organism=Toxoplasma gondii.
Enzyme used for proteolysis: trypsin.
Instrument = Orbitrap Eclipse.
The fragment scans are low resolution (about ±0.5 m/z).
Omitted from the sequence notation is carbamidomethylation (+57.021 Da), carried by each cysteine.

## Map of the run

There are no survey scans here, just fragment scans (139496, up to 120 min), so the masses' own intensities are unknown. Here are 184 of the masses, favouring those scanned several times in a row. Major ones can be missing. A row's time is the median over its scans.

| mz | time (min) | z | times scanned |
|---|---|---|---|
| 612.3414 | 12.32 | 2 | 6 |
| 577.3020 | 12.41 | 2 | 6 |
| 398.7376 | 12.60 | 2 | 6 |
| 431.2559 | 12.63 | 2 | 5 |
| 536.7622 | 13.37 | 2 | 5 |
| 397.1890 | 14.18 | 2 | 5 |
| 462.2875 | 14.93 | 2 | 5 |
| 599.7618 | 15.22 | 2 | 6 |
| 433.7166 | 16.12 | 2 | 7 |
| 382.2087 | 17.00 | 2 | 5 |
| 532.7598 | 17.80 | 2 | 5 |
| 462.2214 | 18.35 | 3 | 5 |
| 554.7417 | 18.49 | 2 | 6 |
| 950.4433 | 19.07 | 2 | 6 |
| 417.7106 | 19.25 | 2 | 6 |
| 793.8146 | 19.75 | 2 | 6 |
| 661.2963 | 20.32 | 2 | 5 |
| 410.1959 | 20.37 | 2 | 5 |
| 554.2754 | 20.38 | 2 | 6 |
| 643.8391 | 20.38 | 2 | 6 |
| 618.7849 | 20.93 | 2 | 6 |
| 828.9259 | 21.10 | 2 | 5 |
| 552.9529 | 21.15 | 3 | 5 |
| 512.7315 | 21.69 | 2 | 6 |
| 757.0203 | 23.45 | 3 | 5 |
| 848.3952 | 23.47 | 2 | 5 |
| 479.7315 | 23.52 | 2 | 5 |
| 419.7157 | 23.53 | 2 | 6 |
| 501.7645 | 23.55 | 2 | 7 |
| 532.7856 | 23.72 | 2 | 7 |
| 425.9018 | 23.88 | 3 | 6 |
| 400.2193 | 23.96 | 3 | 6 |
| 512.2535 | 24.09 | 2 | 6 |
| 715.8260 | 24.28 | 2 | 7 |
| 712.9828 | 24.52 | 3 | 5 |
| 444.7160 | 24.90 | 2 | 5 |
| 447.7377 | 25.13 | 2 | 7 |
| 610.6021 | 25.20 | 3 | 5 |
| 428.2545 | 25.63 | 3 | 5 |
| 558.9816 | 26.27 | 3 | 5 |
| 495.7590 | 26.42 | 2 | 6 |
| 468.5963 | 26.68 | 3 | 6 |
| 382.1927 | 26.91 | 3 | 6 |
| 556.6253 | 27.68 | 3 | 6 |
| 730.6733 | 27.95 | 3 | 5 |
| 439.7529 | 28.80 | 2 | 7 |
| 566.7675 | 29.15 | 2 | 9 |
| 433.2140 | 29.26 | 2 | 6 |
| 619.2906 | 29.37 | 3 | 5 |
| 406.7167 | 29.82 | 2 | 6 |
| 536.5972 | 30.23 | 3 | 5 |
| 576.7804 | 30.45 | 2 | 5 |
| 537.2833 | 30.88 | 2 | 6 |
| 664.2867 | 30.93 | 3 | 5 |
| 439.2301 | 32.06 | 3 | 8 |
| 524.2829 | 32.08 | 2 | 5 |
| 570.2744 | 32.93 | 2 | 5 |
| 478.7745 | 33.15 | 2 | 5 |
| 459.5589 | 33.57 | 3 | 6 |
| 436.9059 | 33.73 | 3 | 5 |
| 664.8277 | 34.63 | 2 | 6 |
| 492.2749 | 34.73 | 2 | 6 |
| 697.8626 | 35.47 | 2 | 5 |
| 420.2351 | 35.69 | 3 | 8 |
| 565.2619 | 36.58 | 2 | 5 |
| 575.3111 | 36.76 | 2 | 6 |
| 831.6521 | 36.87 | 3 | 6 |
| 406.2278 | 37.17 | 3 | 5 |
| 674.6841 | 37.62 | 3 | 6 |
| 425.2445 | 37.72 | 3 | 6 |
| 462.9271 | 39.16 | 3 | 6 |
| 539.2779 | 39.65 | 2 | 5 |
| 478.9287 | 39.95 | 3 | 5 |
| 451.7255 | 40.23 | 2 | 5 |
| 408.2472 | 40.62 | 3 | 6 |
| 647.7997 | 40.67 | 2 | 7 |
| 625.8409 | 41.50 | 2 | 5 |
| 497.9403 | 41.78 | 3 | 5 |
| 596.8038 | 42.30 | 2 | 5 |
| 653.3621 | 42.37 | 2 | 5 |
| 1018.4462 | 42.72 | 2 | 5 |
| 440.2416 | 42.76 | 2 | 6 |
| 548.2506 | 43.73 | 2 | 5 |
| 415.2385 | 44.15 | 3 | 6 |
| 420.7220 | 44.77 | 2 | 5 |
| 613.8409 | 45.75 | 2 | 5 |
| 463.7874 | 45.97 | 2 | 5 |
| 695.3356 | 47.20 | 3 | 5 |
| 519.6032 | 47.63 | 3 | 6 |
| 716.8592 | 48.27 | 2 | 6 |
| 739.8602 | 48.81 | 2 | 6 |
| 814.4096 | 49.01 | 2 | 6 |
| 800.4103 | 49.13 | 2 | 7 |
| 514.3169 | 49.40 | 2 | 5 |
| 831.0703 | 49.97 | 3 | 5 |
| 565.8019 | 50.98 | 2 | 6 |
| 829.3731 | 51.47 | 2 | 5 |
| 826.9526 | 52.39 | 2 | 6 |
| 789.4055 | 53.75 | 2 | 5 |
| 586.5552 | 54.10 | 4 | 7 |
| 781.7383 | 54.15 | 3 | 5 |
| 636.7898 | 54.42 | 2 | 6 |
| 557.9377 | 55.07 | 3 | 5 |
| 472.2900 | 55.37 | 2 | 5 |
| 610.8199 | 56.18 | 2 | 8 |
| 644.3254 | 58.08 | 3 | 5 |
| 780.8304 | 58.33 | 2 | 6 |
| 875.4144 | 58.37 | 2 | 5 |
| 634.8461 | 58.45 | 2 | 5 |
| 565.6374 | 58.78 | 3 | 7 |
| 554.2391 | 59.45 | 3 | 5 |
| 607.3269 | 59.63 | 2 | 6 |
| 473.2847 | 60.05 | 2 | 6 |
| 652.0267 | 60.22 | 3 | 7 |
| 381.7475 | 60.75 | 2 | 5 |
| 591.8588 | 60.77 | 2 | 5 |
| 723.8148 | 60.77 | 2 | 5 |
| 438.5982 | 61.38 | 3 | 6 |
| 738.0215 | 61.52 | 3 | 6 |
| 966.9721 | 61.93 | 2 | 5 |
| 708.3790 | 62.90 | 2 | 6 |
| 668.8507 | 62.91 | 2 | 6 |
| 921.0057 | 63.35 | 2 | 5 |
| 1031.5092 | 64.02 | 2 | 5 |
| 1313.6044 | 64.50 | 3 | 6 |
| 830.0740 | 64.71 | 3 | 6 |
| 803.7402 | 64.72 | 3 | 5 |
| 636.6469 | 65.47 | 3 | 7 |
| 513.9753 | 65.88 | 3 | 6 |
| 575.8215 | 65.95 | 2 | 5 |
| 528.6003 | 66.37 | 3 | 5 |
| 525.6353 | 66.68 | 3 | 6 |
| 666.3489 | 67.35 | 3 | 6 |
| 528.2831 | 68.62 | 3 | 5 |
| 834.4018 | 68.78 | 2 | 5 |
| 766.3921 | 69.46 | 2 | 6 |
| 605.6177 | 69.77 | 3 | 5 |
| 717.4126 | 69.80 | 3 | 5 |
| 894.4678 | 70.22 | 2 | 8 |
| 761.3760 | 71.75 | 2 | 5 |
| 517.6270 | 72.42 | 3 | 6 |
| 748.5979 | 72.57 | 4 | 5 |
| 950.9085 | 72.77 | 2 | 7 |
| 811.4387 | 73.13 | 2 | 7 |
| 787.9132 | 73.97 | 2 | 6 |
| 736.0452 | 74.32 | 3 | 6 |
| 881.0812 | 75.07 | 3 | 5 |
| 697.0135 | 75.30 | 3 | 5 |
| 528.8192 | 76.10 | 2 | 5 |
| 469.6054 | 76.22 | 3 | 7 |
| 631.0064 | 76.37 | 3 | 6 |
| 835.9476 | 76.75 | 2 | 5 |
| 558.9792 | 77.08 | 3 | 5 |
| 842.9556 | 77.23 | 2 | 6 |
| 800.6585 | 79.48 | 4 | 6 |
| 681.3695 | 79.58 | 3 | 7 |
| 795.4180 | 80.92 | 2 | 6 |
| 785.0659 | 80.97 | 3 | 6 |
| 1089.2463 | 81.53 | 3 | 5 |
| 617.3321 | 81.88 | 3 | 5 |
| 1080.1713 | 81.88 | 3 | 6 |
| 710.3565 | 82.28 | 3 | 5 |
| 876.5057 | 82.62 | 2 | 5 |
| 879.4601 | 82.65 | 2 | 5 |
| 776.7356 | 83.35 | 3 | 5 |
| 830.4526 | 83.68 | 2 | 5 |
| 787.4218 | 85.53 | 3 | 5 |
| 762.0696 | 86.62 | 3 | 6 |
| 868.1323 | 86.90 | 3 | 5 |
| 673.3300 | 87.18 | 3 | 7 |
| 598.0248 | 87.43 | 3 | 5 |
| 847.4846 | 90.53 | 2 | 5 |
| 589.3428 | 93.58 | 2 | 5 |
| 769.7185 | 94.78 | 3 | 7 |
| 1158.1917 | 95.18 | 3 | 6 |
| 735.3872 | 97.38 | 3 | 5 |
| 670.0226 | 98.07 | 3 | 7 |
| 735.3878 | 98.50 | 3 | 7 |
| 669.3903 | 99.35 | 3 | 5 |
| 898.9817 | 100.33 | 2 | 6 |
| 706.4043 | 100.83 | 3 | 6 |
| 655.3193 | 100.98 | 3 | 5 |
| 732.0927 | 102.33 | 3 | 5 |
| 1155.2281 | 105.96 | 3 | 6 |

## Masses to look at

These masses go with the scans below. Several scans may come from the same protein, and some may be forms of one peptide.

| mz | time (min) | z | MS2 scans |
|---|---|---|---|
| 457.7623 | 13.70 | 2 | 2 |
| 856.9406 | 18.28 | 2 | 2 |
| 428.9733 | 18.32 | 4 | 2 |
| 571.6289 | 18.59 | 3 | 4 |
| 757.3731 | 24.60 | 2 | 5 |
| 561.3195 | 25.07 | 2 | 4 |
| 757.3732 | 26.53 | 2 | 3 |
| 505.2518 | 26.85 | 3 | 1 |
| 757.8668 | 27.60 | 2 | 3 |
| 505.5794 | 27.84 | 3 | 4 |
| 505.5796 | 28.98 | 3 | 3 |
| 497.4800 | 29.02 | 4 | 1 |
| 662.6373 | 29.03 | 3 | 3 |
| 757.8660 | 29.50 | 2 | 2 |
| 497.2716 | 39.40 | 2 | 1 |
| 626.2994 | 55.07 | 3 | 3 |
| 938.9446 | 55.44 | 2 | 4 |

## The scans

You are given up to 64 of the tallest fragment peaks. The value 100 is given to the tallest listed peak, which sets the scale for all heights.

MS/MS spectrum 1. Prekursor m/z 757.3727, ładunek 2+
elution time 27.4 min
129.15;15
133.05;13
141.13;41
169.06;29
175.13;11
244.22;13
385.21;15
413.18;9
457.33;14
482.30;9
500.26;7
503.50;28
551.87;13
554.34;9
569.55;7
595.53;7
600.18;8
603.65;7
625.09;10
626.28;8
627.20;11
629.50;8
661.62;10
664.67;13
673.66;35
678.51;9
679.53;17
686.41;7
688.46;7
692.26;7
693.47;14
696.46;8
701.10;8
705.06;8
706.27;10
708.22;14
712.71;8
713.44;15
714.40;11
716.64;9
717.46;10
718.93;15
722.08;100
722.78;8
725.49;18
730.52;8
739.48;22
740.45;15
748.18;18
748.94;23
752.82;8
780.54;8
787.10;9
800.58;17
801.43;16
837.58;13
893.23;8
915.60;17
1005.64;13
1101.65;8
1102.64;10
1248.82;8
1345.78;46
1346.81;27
Fragment matches:
- 244.22: y(2) +PK
- 457.33: y(4) +GR
- 686.41: y(6) +ND
- 800.58: y(7) +N
- 915.60: y(8) +D
- 1101.65: y(10) +SV
- 1248.82: y(11) +F
- 625.09: y(11)++
- 1345.78: y(12) +P
- 673.66: y(12)++
- 722.08: y(13)++ +P
- 169.06: b(2) +AP
- 413.18: b(4) +PF
- 500.26: b(5) +S
- 129.15: y(1)-H2O
- 554.34: y(5)-H2O
- 482.30: b(5)-H2O
- 696.46: b(7)-H2O
- 141.13: a(2)
- 385.21: a(4)
- 1346.81: y(12) M+1
Possible identities: {"APPFSVDNNDGRPK": "high, 99%"}

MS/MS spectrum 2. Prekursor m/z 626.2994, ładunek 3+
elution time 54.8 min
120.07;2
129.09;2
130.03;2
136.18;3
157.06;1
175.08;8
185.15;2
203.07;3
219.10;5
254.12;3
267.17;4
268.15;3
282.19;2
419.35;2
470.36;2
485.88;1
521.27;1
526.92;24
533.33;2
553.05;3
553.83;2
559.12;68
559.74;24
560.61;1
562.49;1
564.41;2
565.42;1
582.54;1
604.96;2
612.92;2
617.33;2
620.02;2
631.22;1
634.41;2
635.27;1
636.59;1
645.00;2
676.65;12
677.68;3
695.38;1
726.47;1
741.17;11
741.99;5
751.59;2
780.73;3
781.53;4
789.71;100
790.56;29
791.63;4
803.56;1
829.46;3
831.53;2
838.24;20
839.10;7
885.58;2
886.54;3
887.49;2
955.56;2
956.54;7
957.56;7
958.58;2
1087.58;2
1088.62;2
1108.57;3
Fragment matches:
- 267.17: y(4)++
- 781.53: y(6) +FT
- 1108.57: y(9) +PET
- 676.65: y(11)++ +SR
- 741.17: y(12)++ +E
- 789.71: y(13)++ +P
- 526.92: y(13)+++
- 838.24: y(14)++ +P
- 559.12: y(14)+++
- 203.07: b(2) +DS
Possible identities: {"DSPPESRPETFTNPFR": "high, 99%"}

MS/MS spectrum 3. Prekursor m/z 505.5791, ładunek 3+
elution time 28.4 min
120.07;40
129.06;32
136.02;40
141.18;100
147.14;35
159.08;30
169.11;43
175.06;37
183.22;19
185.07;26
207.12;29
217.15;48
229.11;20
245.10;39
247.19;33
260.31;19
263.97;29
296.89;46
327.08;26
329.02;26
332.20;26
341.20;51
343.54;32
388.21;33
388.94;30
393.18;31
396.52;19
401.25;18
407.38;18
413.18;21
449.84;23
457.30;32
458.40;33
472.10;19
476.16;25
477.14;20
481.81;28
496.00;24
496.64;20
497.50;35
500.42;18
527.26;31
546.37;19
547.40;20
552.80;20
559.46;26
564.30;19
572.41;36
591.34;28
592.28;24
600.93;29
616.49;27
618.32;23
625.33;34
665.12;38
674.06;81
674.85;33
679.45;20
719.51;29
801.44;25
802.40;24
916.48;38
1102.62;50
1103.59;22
Relative to scan 1, this peptide measures about 0.98 Da heavier. Shared peaks include scan 1's b(2), b(4), b(5), y(4), y(11)++ and y(12)++.
Fragment matches:
- 147.14: y(1) +K
- 457.30: y(4) +GRP
- 572.41: y(5) +D
- 801.44: y(7) +N(deam)N
- 401.25: y(7)++
- 916.48: y(8) +D
- 1102.62: y(10) +SV
- 625.33: y(11)++ +F
- 674.06: y(12)++ +P
- 169.11: b(2) +AP
- 413.18: b(4) +PF
- 500.42: b(5) +S
- 129.06: y(1)-H2O
- 616.49: y(11)-H2O++
- 141.18: a(2)
- 449.84: y(12)+++ or y(8)-H2O++
- 120.07: immonium F
- 1103.59: y(10) M+1
Possible identities: {"APPFSVDN(deam)NDGRPK": "low, 55%", "APPFSVDNN(deam)DGRPK": "low, 40%"}

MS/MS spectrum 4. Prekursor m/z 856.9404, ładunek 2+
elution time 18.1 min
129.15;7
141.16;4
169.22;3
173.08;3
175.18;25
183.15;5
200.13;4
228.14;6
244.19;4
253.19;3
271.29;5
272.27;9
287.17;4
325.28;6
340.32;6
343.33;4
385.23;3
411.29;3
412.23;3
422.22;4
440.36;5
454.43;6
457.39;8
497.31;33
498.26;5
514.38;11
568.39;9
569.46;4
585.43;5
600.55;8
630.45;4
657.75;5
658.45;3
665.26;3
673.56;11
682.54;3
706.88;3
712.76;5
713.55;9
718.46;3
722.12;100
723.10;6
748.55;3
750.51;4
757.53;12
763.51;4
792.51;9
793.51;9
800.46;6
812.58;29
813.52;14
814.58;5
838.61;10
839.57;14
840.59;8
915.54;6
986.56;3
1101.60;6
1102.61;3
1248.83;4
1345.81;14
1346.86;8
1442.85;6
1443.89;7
Compared with scan 1, this peptide measures about 199.14 Da heavier. Shared peaks include scan 1's y(4), y(7), y(8), y(10), y(11), y(12), y(12)++ and y(13)++.
Fragment matches:
- 244.19: y(2) +PK
- 457.39: y(4) +GR
- 800.46: y(7) +NND
- 915.54: y(8) +D
- 1101.60: y(10) +SV
- 1248.83: y(11) +F
- 1345.81: y(12) +P
- 673.56: y(12)++
- 1442.85: y(13) +P
- 722.12: y(13)++
- 757.53: y(14)++ +A
- 200.13: b(2) +AK
- 271.29: b(3) +A
- 514.38: b(10)++
- 129.15: y(1)-H2O
- 440.36: y(4)-NH3
- 812.58: y(15)-H2O++
- 183.15: b(2)-NH3
- 253.19: b(3)-H2O
- 682.54: b(7)-NH3
- 340.32: a(4)
- 1102.61: y(10) M+1
- 1346.86: y(12) M+1
Possible identities: {"AKAPPFSVDNNDGRPK": "high, 99%"}

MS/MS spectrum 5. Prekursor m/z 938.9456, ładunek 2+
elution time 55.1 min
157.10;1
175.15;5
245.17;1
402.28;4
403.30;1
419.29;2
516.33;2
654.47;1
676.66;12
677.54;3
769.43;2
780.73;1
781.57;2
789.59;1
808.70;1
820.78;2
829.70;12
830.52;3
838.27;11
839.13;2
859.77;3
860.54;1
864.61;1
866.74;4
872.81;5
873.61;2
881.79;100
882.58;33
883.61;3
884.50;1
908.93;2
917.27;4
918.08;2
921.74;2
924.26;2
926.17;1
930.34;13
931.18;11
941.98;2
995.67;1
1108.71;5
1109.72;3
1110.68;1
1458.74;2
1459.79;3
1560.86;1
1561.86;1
Same neutral mass as scan 2, at another charge and at about the same time. The peaks in common include scan 2's y(6), y(9), y(11)++ and y(14)++.
Fragment matches:
- 419.29: y(3) +PFR
- 781.57: y(6) +FTN
- 1108.71: y(9) +PET
- 676.66: y(11)++ +SR
- 838.27: y(14)++ +PPE
- 881.79: y(15)++ +S
- 769.43: b(7)
- 866.74: b(8) +P
- 1458.74: b(13)
- 402.28: y(3)-NH3
- 872.81: y(15)-H2O++
- 930.34: precursor-H2O++
- 403.30: y(3)-NH3 M+1
- 1109.72: y(9) M+1
Possible identities: {"DSPPESRPETFTNPFR": "high, 99%"}

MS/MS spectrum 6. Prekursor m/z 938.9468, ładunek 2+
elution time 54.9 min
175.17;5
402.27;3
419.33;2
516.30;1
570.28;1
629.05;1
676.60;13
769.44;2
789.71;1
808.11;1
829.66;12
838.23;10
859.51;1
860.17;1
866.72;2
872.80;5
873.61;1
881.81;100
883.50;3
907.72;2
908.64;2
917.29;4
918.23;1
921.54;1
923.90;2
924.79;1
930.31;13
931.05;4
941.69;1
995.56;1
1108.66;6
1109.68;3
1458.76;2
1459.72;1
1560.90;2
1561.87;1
Same precursor as scan 5 and at about the same time. Recurring here: scan 5's b(7), b(13), y(3), y(9), y(11)++, y(14)++ and y(15)++.
Fragment matches:
- 419.33: y(3) +PFR
- 1108.66: y(9)
- 676.60: y(11)++ +SR
- 838.23: y(14)++ +PPE
- 881.81: y(15)++ +S
- 769.44: b(7)
- 995.56: b(9) +PE
- 1458.76: b(13)
- 402.27: y(3)-NH3
- 872.80: y(15)-H2O++
- 930.31: precursor-H2O++
- 1109.68: y(9) M+1
- 1459.72: b(13) M+1
Possible identities: {"DSPPESRPETFTNPFR": "high, 99%"}

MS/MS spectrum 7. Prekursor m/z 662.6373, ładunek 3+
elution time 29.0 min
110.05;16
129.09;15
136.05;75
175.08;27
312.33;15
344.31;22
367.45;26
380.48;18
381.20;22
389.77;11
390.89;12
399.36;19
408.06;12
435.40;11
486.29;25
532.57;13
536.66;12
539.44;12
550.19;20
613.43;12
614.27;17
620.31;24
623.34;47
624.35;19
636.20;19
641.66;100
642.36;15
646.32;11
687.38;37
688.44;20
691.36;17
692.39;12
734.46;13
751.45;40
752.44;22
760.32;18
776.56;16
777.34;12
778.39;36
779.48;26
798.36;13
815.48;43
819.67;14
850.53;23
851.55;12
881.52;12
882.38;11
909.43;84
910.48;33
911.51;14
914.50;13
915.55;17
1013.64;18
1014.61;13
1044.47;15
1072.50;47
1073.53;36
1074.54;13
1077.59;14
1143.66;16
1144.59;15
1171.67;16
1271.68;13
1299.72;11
Fragment matches:
- 175.08: y(1) +R
- 687.38: y(5)
- 344.31: y(5)++
- 815.48: y(6) +Q
- 914.50: y(7) +V
- 1077.59: y(8) +Y
- 539.44: y(8)++
- 620.31: b(5)
- 691.36: b(6) +A
- 778.39: b(7) +S
- 389.77: b(7)++
- 909.43: b(8) +M
- 1072.50: b(9) +Y
- 536.66: b(9)++
- 1171.67: b(10) +V
- 1299.72: b(11) +Q
- 798.36: y(6)-NH3
- 760.32: b(7)-H2O
- 776.56: y(13)++ or b(13)++
- 110.05: immonium H
- 136.05: immonium Y
- 688.44: y(5) M+1
- 910.48: b(8) M+1
- 1073.53: b(9) M+1
Possible identities: {"YRDANASMYVQHDIM(ox)R": "high, 99%"}

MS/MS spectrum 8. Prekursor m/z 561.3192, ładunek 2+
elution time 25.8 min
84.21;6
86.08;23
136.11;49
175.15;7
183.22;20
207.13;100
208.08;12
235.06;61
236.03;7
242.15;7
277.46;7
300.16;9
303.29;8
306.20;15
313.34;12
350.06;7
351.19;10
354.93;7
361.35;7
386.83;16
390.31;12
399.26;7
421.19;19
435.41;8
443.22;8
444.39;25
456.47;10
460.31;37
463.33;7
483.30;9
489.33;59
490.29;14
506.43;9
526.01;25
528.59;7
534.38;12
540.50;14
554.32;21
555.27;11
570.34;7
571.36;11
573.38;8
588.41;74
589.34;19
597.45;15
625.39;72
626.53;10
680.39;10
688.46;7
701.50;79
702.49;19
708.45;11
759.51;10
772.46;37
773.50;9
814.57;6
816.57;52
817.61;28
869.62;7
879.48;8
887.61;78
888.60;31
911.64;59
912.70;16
Fragment matches:
- 303.29: y(2) +RK
- 390.31: y(3) +S
- 489.33: y(4) +V
- 588.41: y(5) +V
- 701.50: y(6) +L
- 351.19: y(6)++
- 816.57: y(7) +D
- 887.61: y(8) +A
- 444.39: y(8)++
- 526.01: y(9)++ +Y
- 235.06: b(2) +AY
- 306.20: b(3) +A
- 421.19: b(4) +D
- 534.38: b(5) +L
- 570.34: y(5)-H2O
- 571.36: y(5)-NH3
- 869.62: y(8)-H2O
- 207.13: a(2)
- 86.08: immonium L/I
- 136.11: immonium Y
- 490.29: y(4) M+1
- 589.34: y(5) M+1
- 702.49: y(6) M+1
- 817.61: y(7) M+1
- 888.60: y(8) M+1
Possible identities: {"AYADLVVSRK": "high, 99%"}

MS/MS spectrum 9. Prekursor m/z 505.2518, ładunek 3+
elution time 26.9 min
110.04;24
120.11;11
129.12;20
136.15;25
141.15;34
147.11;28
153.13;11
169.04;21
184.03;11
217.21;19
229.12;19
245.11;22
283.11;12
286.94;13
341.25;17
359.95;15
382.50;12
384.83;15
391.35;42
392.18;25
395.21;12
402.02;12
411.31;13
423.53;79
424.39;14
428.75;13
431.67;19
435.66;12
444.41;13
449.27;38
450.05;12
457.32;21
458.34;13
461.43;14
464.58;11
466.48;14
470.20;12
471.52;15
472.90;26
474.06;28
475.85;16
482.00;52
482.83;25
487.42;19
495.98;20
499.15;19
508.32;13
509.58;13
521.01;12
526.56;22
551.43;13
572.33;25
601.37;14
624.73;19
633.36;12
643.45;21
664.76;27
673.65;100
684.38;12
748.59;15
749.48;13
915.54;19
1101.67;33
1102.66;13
The same neutral mass as scan 1, in a different charge state. Recurring here: scan 1's b(2), y(4), y(8), y(10), y(11)++ and y(12)++.
Fragment matches:
- 147.11: y(1) +K
- 457.32: y(4) +GRP
- 229.12: y(4)++
- 572.33: y(5) +D
- 915.54: y(8) +DNN
- 1101.67: y(10) +SV
- 551.43: y(10)++
- 624.73: y(11)++ +F
- 673.65: y(12)++ +P
- 482.00: y(13)+++ +P
- 169.04: b(2) +AP
- 684.38: b(13)++
- 129.12: y(1)-H2O
- 395.21: b(4)-H2O
- 141.15: a(2)
- 449.27: y(12)+++ or y(8)-H2O++
- 120.11: immonium F
- 1102.66: y(10) M+1
Possible identities: {"APPFSVDNNDGRPK": "high, 99%"}

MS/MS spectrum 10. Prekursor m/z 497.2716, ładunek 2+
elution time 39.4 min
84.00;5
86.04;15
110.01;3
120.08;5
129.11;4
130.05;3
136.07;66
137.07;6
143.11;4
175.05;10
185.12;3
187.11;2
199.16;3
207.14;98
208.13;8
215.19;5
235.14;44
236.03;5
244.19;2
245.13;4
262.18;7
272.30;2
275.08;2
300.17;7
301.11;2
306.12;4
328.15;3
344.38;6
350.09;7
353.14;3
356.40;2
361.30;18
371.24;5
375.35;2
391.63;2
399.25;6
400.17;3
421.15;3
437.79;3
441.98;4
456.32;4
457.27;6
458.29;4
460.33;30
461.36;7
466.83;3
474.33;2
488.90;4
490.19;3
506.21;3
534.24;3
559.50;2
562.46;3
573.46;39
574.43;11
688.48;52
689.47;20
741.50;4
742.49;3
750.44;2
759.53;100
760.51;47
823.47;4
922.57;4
Compared with scan 8, this peptide measures about 128.10 Da lighter. Shared peaks include that scan's b(2), b(3), b(4) and b(5). Moved by the same mass: scan 8's y(2) to 175.05 (y(1) here), y(3) to 262.18 (y(2) here), y(4) to 361.30 (y(3) here), y(5) to 460.33 (y(4) here), y(6) to 573.46 (y(5) here).
Fragment matches:
- 175.05: y(1) +R
- 262.18: y(2) +S
- 361.30: y(3) +V
- 460.33: y(4) +V
- 573.46: y(5) +L
- 688.48: y(6) +D
- 759.53: y(7) +A
- 922.57: y(8) +Y
- 235.14: b(2) +AY
- 306.12: b(3) +A
- 421.15: b(4) +D
- 534.24: b(5) +L
- 244.19: y(2)-H2O
- 741.50: y(7)-H2O
- 207.14: a(2)
- 86.04: immonium L/I
- 136.07: immonium Y
- 461.36: y(4) M+1
- 574.43: y(5) M+1
- 689.47: y(6) M+1
- 760.51: y(7) M+1
Possible identities: {"AYADLVVSR": "high, 99%"}

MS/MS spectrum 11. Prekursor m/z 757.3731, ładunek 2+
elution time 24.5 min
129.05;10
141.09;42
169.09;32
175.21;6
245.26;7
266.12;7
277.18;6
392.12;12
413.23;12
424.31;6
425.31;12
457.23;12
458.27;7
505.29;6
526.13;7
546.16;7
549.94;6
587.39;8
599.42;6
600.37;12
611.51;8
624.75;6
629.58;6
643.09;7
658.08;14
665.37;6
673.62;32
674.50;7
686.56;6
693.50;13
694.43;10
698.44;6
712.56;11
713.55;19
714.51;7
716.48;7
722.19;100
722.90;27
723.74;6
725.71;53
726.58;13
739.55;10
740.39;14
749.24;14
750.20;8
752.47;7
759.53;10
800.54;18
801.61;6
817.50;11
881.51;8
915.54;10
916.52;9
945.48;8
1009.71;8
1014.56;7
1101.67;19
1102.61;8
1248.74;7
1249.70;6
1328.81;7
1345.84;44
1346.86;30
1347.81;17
Same precursor as scan 1, but 3 min earlier. The peaks in common include scan 1's y(6), y(7), y(8), y(10), y(11), y(12), y(12)++ and y(13)++.
Fragment matches:
- 457.23: y(4)
- 686.56: y(6) +ND
- 800.54: y(7) +N
- 915.54: y(8) +D
- 1014.56: y(9) +V
- 1101.67: y(10) +S
- 1248.74: y(11) +F
- 1345.84: y(12) +P
- 673.62: y(12)++
- 722.19: y(13)++ +P
- 169.09: b(2) +AP
- 266.12: b(3) +P
- 413.23: b(4) +F
- 599.42: b(6) +SV
- 129.05: y(1)-H2O
- 1328.81: y(12)-NH3
- 141.09: a(2)
- 749.24: precursor-NH3++
- 801.61: y(7) M+1
- 1102.61: y(10) M+1
- 1249.70: y(11) M+1
- 1346.86: y(12) M+1
Possible identities: {"APPFSVDNNDGRPK": "high, 99%"}

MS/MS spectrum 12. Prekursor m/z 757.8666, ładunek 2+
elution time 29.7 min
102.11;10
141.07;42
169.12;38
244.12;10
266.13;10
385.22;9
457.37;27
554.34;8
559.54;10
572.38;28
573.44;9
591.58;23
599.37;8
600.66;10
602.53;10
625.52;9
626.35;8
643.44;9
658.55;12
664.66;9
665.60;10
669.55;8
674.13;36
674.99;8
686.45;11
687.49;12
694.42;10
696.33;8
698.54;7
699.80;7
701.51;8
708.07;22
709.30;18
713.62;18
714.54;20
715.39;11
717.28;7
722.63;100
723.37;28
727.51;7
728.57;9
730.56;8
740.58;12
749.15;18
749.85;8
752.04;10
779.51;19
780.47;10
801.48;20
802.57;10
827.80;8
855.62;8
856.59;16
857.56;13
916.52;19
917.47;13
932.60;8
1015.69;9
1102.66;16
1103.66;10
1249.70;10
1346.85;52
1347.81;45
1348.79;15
Against scan 9, this peptide measures about 0.99 Da heavier. Recurring here: scan 9's b(2), y(4), y(5) and y(12)++.
Fragment matches:
- 244.12: y(2) +PK
- 457.37: y(4) +GR
- 572.38: y(5) +D
- 687.49: y(6) +N(deam)
- 801.48: y(7) +N
- 916.52: y(8) +D
- 1015.69: y(9) +V
- 1102.66: y(10) +S
- 1249.70: y(11) +F
- 625.52: y(11)++
- 1346.85: y(12) +P
- 674.13: y(12)++
- 722.63: y(13)++ +P
- 169.12: b(2) +AP
- 266.13: b(3) +P
- 599.37: b(6) +FSV
- 714.54: b(7) +D
- 554.34: y(5)-H2O
- 696.33: b(7)-H2O
- 141.07: a(2)
- 385.22: a(4)
- 749.15: precursor-H2O++
- 749.85: precursor-NH3++
- 573.44: y(5) M+1
- 715.39: b(7) M+1
- 802.57: y(7) M+1
- 917.47: y(8) M+1
- 1103.66: y(10) M+1
- 1347.81: y(12) M+1
Possible identities: {"APPFSVDNN(deam)DGRPK": "medium, 70%", "APPFSVDN(deam)NDGRPK": "very low, 30%"}

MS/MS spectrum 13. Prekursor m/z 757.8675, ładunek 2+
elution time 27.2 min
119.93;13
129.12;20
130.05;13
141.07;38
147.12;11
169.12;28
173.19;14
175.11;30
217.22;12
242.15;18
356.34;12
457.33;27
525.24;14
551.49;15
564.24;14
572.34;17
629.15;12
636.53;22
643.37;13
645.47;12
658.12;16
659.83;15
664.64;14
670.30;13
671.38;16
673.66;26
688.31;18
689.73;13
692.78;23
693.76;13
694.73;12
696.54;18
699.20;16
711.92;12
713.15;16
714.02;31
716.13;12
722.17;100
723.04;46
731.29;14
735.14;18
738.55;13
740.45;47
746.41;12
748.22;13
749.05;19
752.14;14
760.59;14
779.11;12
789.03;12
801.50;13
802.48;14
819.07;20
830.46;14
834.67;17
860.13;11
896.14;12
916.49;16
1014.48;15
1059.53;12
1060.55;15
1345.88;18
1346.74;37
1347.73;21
Compared with scan 9, the neutral mass is about 0.99 Da heavier. Shared peaks include that scan's b(2), y(1), y(4) and y(5).
Fragment matches:
- 147.12: y(1) +K
- 457.33: y(4) +GRP
- 572.34: y(5) +D
- 801.50: y(7) +NN(deam)
- 916.49: y(8) +D
- 1346.74: y(12)
- 722.17: y(13)++ +P
- 169.12: b(2) +AP
- 129.12: y(1)-H2O
- 670.30: y(6)-NH3
- 141.07: a(2)
- 749.05: precursor-H2O++
- 1347.73: y(12) M+1
Possible identities: {"APPFSVDNN(deam)DGRPK": "fairly high, 85%", "APPFSVDN(deam)NDGRPK": "very low, 15%"}

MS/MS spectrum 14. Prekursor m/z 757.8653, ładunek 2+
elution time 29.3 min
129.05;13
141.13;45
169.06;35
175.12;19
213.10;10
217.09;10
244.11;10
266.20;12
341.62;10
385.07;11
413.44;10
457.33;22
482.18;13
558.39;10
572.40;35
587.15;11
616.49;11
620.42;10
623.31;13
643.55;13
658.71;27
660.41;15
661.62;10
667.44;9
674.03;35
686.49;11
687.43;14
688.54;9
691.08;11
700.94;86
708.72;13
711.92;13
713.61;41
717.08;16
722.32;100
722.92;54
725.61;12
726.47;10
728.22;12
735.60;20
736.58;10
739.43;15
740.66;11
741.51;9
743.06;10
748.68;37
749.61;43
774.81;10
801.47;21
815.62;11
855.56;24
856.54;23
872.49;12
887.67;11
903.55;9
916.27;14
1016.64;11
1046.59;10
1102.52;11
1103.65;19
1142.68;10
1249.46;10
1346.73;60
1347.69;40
Same precursor as scan 13, but 2 min later. Shared peaks include that scan's b(2), y(4), y(5), y(7), y(12) and y(13)++.
Fragment matches:
- 244.11: y(2) +PK
- 457.33: y(4) +GR
- 572.40: y(5) +D
- 687.43: y(6) +N(deam)
- 801.47: y(7) +N
- 1102.52: y(10) +SVD
- 1346.73: y(12) +PF
- 674.03: y(12)++
- 722.32: y(13)++ +P
- 169.06: b(2) +AP
- 266.20: b(3) +P
- 413.44: b(4) +F
- 713.61: y(13)-H2O++
- 141.13: a(2)
- 748.68: precursor-H2O++
- 1347.69: y(12) M+1
Possible identities: {"APPFSVDNN(deam)DGRPK": "fairly high, 90%", "APPFSVDN(deam)NDGRPK": "very low, 5%"}

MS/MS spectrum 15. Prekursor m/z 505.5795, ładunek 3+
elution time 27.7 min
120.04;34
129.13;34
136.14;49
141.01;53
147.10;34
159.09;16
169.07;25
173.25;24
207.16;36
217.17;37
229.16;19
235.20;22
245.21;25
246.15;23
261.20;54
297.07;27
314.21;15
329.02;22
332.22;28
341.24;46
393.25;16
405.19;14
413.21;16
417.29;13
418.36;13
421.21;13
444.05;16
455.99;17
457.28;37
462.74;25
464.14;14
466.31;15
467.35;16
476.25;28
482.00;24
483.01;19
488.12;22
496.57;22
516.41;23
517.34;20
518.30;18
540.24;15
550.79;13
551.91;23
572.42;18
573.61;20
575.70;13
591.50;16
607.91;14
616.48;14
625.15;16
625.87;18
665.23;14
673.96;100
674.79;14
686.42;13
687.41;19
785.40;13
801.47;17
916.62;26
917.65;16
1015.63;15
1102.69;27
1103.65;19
The same neutral mass as scan 14, at another charge, but 2 min earlier. The peaks in common include scan 14's b(2), b(4), y(4), y(5), y(6), y(7) and y(12)++.
Fragment matches:
- 147.10: y(1) +K
- 457.28: y(4) +GRP
- 229.16: y(4)++
- 572.42: y(5) +D
- 687.41: y(6) +N(deam)
- 801.47: y(7) +N
- 551.91: y(10)++ +SVD
- 625.15: y(11)++ +F
- 673.96: y(12)++ +P
- 169.07: b(2) +AP
- 413.21: b(4) +PF
- 207.16: b(4)++
- 129.13: y(1)-H2O
- 141.01: a(2)
- 120.04: immonium F
Possible identities: {"APPFSVDNN(deam)DGRPK": "low, 50%", "APPFSVDN(deam)NDGRPK": "low, 45%"}

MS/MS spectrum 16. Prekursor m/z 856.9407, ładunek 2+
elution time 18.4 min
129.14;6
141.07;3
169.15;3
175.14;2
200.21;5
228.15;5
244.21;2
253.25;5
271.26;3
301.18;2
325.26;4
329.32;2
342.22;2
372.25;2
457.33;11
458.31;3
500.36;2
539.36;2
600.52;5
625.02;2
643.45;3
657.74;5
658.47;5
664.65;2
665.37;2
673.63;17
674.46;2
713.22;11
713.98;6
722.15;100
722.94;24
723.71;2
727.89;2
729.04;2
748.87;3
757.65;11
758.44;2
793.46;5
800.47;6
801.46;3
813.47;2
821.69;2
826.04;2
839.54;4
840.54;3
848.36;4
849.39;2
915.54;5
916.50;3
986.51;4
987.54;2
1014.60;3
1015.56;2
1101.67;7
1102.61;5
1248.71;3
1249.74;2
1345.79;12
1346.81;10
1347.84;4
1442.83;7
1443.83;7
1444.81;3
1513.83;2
Same precursor as scan 4 and at about the same time. The peaks in common include scan 4's y(8), y(10), y(11), y(12), y(12)++, y(13), y(13)++ and y(14)++.
Fragment matches:
- 244.21: y(2) +PK
- 457.33: y(4) +GR
- 800.47: y(7) +NND
- 915.54: y(8) +D
- 1014.60: y(9) +V
- 1101.67: y(10) +S
- 1248.71: y(11) +F
- 625.02: y(11)++
- 1345.79: y(12) +P
- 673.63: y(12)++
- 1442.83: y(13) +P
- 722.15: y(13)++
- 757.65: y(14)++ +A
- 200.21: b(2) +AK
- 271.26: b(3) +A
- 129.14: y(1)-H2O
- 713.22: y(13)-H2O++
- 253.25: b(3)-H2O
- 801.46: y(7) M+1
- 916.50: y(8) M+1
- 1015.56: y(9) M+1
- 1102.61: y(10) M+1
- 1249.74: y(11) M+1
- 1346.81: y(12) M+1
- 1443.83: y(13) M+1
Possible identities: {"AKAPPFSVDNNDGRPK": "high, 99%"}

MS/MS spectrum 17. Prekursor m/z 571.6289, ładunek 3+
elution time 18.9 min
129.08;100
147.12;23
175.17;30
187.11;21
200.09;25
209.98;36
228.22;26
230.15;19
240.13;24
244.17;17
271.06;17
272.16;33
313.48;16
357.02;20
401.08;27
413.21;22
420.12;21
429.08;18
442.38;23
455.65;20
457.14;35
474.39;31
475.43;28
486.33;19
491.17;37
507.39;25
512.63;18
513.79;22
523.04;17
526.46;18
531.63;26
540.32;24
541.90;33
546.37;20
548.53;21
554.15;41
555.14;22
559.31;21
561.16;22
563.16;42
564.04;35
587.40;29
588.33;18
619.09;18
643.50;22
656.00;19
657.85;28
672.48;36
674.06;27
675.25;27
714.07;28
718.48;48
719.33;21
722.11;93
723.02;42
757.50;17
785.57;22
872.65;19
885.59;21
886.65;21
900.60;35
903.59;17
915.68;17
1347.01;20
The same neutral mass as scan 4, at another charge. The peaks in common include that scan's b(2), b(3), y(2), y(13)++ and y(14)++.
Fragment matches:
- 147.12: y(1) +K
- 244.17: y(2) +P
- 722.11: y(13)++
- 757.50: y(14)++ +A
- 200.09: b(2) +AK
- 271.06: b(3) +A
- 523.04: b(15)+++
- 129.08: y(1)-H2O
- 457.14: y(4) or b(9)++
Possible identities: {"AKAPPFSVDNNDGRPK": "high, 99%"}

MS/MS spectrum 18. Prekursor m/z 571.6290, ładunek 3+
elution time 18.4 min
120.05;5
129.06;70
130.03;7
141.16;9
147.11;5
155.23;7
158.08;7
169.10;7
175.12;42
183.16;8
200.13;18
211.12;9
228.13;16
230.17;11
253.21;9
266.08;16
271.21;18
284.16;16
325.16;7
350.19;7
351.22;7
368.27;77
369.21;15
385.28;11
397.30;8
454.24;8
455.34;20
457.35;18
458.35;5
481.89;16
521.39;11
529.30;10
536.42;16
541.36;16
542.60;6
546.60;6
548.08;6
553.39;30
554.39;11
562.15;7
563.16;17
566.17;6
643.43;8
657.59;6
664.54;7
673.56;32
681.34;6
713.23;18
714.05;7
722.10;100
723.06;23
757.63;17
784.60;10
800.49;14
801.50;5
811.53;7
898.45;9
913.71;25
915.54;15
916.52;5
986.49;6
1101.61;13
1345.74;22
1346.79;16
The same precursor as scan 17. Recurring here: scan 17's b(2), b(3), y(1), y(13)++ and y(14)++.
Fragment matches:
- 147.11: y(1) +K
- 457.35: y(4) +GRP
- 800.49: y(7) +NND
- 915.54: y(8) +D
- 1101.61: y(10) +SV
- 1345.74: y(12) +PF
- 673.56: y(12)++
- 722.10: y(13)++ +P
- 481.89: y(13)+++
- 757.63: y(14)++ +A
- 548.08: y(15)+++ +K
- 200.13: b(2) +AK
- 271.21: b(3) +A
- 368.27: b(4) +P
- 657.59: b(13)++
- 129.06: y(1)-H2O
- 898.45: y(8)-NH3
- 664.54: y(12)-H2O++
- 183.16: b(2)-NH3
- 253.21: b(3)-H2O
- 681.34: b(7)-H2O
- 120.05: immonium F
- 369.21: b(4) M+1
- 801.50: y(7) M+1
- 916.52: y(8) M+1
- 1346.79: y(12) M+1
Possible identities: {"AKAPPFSVDNNDGRPK": "high, 98%"}

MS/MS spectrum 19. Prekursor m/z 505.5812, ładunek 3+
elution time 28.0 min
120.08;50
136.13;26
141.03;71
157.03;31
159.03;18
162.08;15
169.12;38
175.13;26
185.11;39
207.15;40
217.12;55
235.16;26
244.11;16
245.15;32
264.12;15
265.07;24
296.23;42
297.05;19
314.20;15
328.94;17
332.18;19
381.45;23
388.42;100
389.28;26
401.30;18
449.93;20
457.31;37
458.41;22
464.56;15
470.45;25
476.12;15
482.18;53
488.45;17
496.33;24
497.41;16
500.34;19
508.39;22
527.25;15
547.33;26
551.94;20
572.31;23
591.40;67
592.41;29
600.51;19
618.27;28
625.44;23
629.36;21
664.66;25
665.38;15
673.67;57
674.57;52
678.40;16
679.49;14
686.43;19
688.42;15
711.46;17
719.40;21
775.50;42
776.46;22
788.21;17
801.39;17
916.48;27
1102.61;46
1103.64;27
The same neutral mass as scan 13, in a different charge state. A modification may sit on another residue here, which would move the fragments between the two sites. Shared peaks include scan 13's b(2), y(4), y(5), y(7) and y(8).
Fragment matches:
- 244.11: y(2) +PK
- 457.31: y(4) +GR
- 572.31: y(5) +D
- 686.43: y(6) +N
- 801.39: y(7) +N(deam)
- 401.30: y(7)++
- 916.48: y(8) +D
- 508.39: y(9)++ +V
- 1102.61: y(10) +S
- 551.94: y(10)++
- 625.44: y(11)++ +F
- 673.67: y(12)++ +P
- 169.12: b(2) +AP
- 500.34: b(5) +PFS
- 141.03: a(2)
- 449.93: y(12)+++ or y(8)-H2O++
- 482.18: y(13)+++ or b(5)-H2O
- 120.08: immonium F
- 1103.64: y(10) M+1
Possible identities: {"APPFSVDN(deam)NDGRPK": "fairly high, 85%", "APPFSVDNN(deam)DGRPK": "very low, 10%"}

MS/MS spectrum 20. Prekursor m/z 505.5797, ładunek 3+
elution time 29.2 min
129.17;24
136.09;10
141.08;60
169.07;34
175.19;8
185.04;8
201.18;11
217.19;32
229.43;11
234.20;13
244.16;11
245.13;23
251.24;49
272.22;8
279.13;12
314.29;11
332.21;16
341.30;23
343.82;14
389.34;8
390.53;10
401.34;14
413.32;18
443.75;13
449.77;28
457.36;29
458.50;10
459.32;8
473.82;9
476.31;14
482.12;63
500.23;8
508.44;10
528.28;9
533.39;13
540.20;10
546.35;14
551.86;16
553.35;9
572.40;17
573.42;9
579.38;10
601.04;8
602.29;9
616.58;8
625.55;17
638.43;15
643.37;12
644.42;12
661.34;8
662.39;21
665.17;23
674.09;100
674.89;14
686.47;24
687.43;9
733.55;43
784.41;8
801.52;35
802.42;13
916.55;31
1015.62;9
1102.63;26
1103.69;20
Same neutral mass as scan 14, in a different charge state and at about the same time. A modification may sit on another residue here, which would move the fragments between the two sites. Shared peaks include scan 14's b(2), b(4), y(2), y(4), y(5), y(7), y(10) and y(12)++.
Fragment matches:
- 244.16: y(2) +PK
- 457.36: y(4) +GR
- 229.43: y(4)++
- 572.40: y(5) +D
- 686.47: y(6) +N
- 343.82: y(6)++
- 801.52: y(7) +N(deam)
- 401.34: y(7)++
- 916.55: y(8) +D
- 1015.62: y(9) +V
- 508.44: y(9)++
- 1102.63: y(10) +S
- 551.86: y(10)++
- 625.55: y(11)++ +F
- 674.09: y(12)++ +P
- 482.12: y(13)+++ +P
- 169.07: b(2) +AP
- 413.32: b(4) +PF
- 129.17: y(1)-H2O
- 784.41: y(7)-NH3
- 141.08: a(2)
- 449.77: y(8)-H2O++ or y(12)+++
- 458.50: y(4) M+1
- 687.43: y(6) M+1
- 802.42: y(7) M+1
- 1103.69: y(10) M+1
Possible identities: {"APPFSVDN(deam)NDGRPK": "medium, 70%", "APPFSVDNN(deam)DGRPK": "very low, 20%"}

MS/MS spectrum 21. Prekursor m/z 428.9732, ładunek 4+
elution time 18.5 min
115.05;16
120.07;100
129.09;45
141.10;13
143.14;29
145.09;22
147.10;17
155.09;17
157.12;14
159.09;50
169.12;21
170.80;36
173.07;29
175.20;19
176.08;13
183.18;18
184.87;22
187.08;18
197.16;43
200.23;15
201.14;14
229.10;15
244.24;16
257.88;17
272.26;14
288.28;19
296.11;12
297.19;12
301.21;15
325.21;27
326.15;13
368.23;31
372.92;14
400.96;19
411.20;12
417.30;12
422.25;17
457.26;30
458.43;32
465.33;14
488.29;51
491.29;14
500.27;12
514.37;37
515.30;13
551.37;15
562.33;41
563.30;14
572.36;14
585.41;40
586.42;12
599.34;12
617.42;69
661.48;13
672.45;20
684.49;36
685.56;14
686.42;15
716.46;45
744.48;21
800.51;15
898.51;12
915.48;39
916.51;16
Same neutral mass as scan 17, at another charge and at about the same time. Shared peaks include scan 17's b(2), y(1) and y(2).
Fragment matches:
- 147.10: y(1) +K
- 244.24: y(2) +P
- 457.26: y(4) +GR
- 572.36: y(5) +D
- 686.42: y(6) +N
- 800.51: y(7) +N
- 915.48: y(8) +D
- 458.43: y(8)++
- 551.37: y(10)++ +SV
- 200.23: b(2) +AK
- 368.23: b(4) +AP
- 184.87: b(4)++
- 465.33: b(5) +P
- 514.37: b(10)++
- 129.09: y(1)-H2O
- 183.18: b(2)-NH3
- 562.33: b(11)-H2O++
- 120.07: immonium F
- 916.51: y(8) M+1
Possible identities: {"AKAPPFSVDNNDGRPK": "high, 99%"}

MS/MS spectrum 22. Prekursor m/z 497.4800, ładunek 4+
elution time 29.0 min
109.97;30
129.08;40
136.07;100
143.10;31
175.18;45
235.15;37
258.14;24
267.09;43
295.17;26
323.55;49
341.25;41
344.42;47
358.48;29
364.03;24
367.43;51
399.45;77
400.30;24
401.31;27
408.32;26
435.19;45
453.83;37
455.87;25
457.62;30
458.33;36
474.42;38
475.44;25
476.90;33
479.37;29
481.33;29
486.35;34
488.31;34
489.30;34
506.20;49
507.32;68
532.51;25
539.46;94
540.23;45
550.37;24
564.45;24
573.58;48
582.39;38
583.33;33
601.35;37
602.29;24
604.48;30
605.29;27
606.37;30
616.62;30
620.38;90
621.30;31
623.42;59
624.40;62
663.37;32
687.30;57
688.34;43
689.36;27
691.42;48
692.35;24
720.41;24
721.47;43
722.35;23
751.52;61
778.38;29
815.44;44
Fragment matches:
- 175.18: y(1) +R
- 550.37: y(4) +DIM(ox)
- 687.30: y(5) +H
- 815.44: y(6) +Q
- 408.32: y(6)++
- 539.46: y(8)++ +YV
- 506.20: b(4)
- 620.38: b(5) +N
- 691.42: b(6) +A
- 778.38: b(7) +S
- 435.19: y(3) or b(3)
- 109.97: immonium H
- 136.07: immonium Y
- 621.30: b(5) M+1
- 692.35: b(6) M+1
Possible identities: {"YRDANASMYVQHDIM(ox)R at M+1": "high, 99%"}

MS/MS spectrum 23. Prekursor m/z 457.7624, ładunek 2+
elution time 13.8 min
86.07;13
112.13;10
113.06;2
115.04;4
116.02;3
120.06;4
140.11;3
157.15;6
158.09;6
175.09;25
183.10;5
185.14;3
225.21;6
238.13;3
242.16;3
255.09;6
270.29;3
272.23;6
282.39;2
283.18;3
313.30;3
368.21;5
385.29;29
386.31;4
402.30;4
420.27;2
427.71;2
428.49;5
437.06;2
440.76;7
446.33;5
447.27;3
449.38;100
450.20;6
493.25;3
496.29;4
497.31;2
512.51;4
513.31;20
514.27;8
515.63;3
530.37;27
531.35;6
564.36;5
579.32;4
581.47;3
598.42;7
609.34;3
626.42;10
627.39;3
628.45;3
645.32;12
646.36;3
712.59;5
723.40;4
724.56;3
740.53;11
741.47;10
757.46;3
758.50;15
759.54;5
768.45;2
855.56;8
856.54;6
Fragment matches: no ion series assigned
Possible identities: not identified

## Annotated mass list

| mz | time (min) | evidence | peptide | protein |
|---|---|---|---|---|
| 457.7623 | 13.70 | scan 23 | not assigned | - |
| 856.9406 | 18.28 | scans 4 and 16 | AKAPPFSVDNNDGRPK | Uncharacterized protein (A0A125YLZ6) |
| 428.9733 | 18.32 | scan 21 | AKAPPFSVDNNDGRPK | Uncharacterized protein (A0A125YLZ6) |
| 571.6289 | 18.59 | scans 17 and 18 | AKAPPFSVDNNDGRPK | Uncharacterized protein (A0A125YLZ6) |
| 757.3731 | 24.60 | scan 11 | APPFSVDNNDGRPK | Uncharacterized protein (A0A125YLZ6) |
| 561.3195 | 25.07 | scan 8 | AYADLVVSRK | Uncharacterized protein (A0A125YLZ6) |
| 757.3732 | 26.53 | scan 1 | APPFSVDNNDGRPK | Uncharacterized protein (A0A125YLZ6) |
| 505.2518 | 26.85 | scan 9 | APPFSVDNNDGRPK | Uncharacterized protein (A0A125YLZ6) |
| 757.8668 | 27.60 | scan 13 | APPFSVDNN(deam)DGRPK (site uncertain) | Uncharacterized protein (A0A125YLZ6) |
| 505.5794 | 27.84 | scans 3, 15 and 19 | APPFSVDN(deam)NDGRPK (site uncertain) | Uncharacterized protein (A0A125YLZ6) |
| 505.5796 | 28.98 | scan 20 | APPFSVDN(deam)NDGRPK (site uncertain) | Uncharacterized protein (A0A125YLZ6) |
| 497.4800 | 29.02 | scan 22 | YRDANASMYVQHDIM(ox)R at M+1 | Uncharacterized protein (A0A125YLZ6) |
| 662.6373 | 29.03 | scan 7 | YRDANASMYVQHDIM(ox)R | Uncharacterized protein (A0A125YLZ6) |
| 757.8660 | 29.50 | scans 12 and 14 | APPFSVDNN(deam)DGRPK (site uncertain) | Uncharacterized protein (A0A125YLZ6) |
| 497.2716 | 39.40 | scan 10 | AYADLVVSR | Uncharacterized protein (A0A125YLZ6) |
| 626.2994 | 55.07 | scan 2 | DSPPESRPETFTNPFR | Uncharacterized protein (A0A125YLZ6) |
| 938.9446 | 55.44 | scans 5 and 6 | DSPPESRPETFTNPFR | Uncharacterized protein (A0A125YLZ6) |

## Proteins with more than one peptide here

- Scans 1, 2, 3, 4, 5, 6, 7, 8, 9, 10, 11, 12, 13, 14, 15, 16, 17, 18, 19, 20, 21 and 22: 6 peptides of Uncharacterized protein (TGME49_266630, A0A125YLZ6). These scans cover residues 4-29, 123-138 and 141-156 of its 582 residues.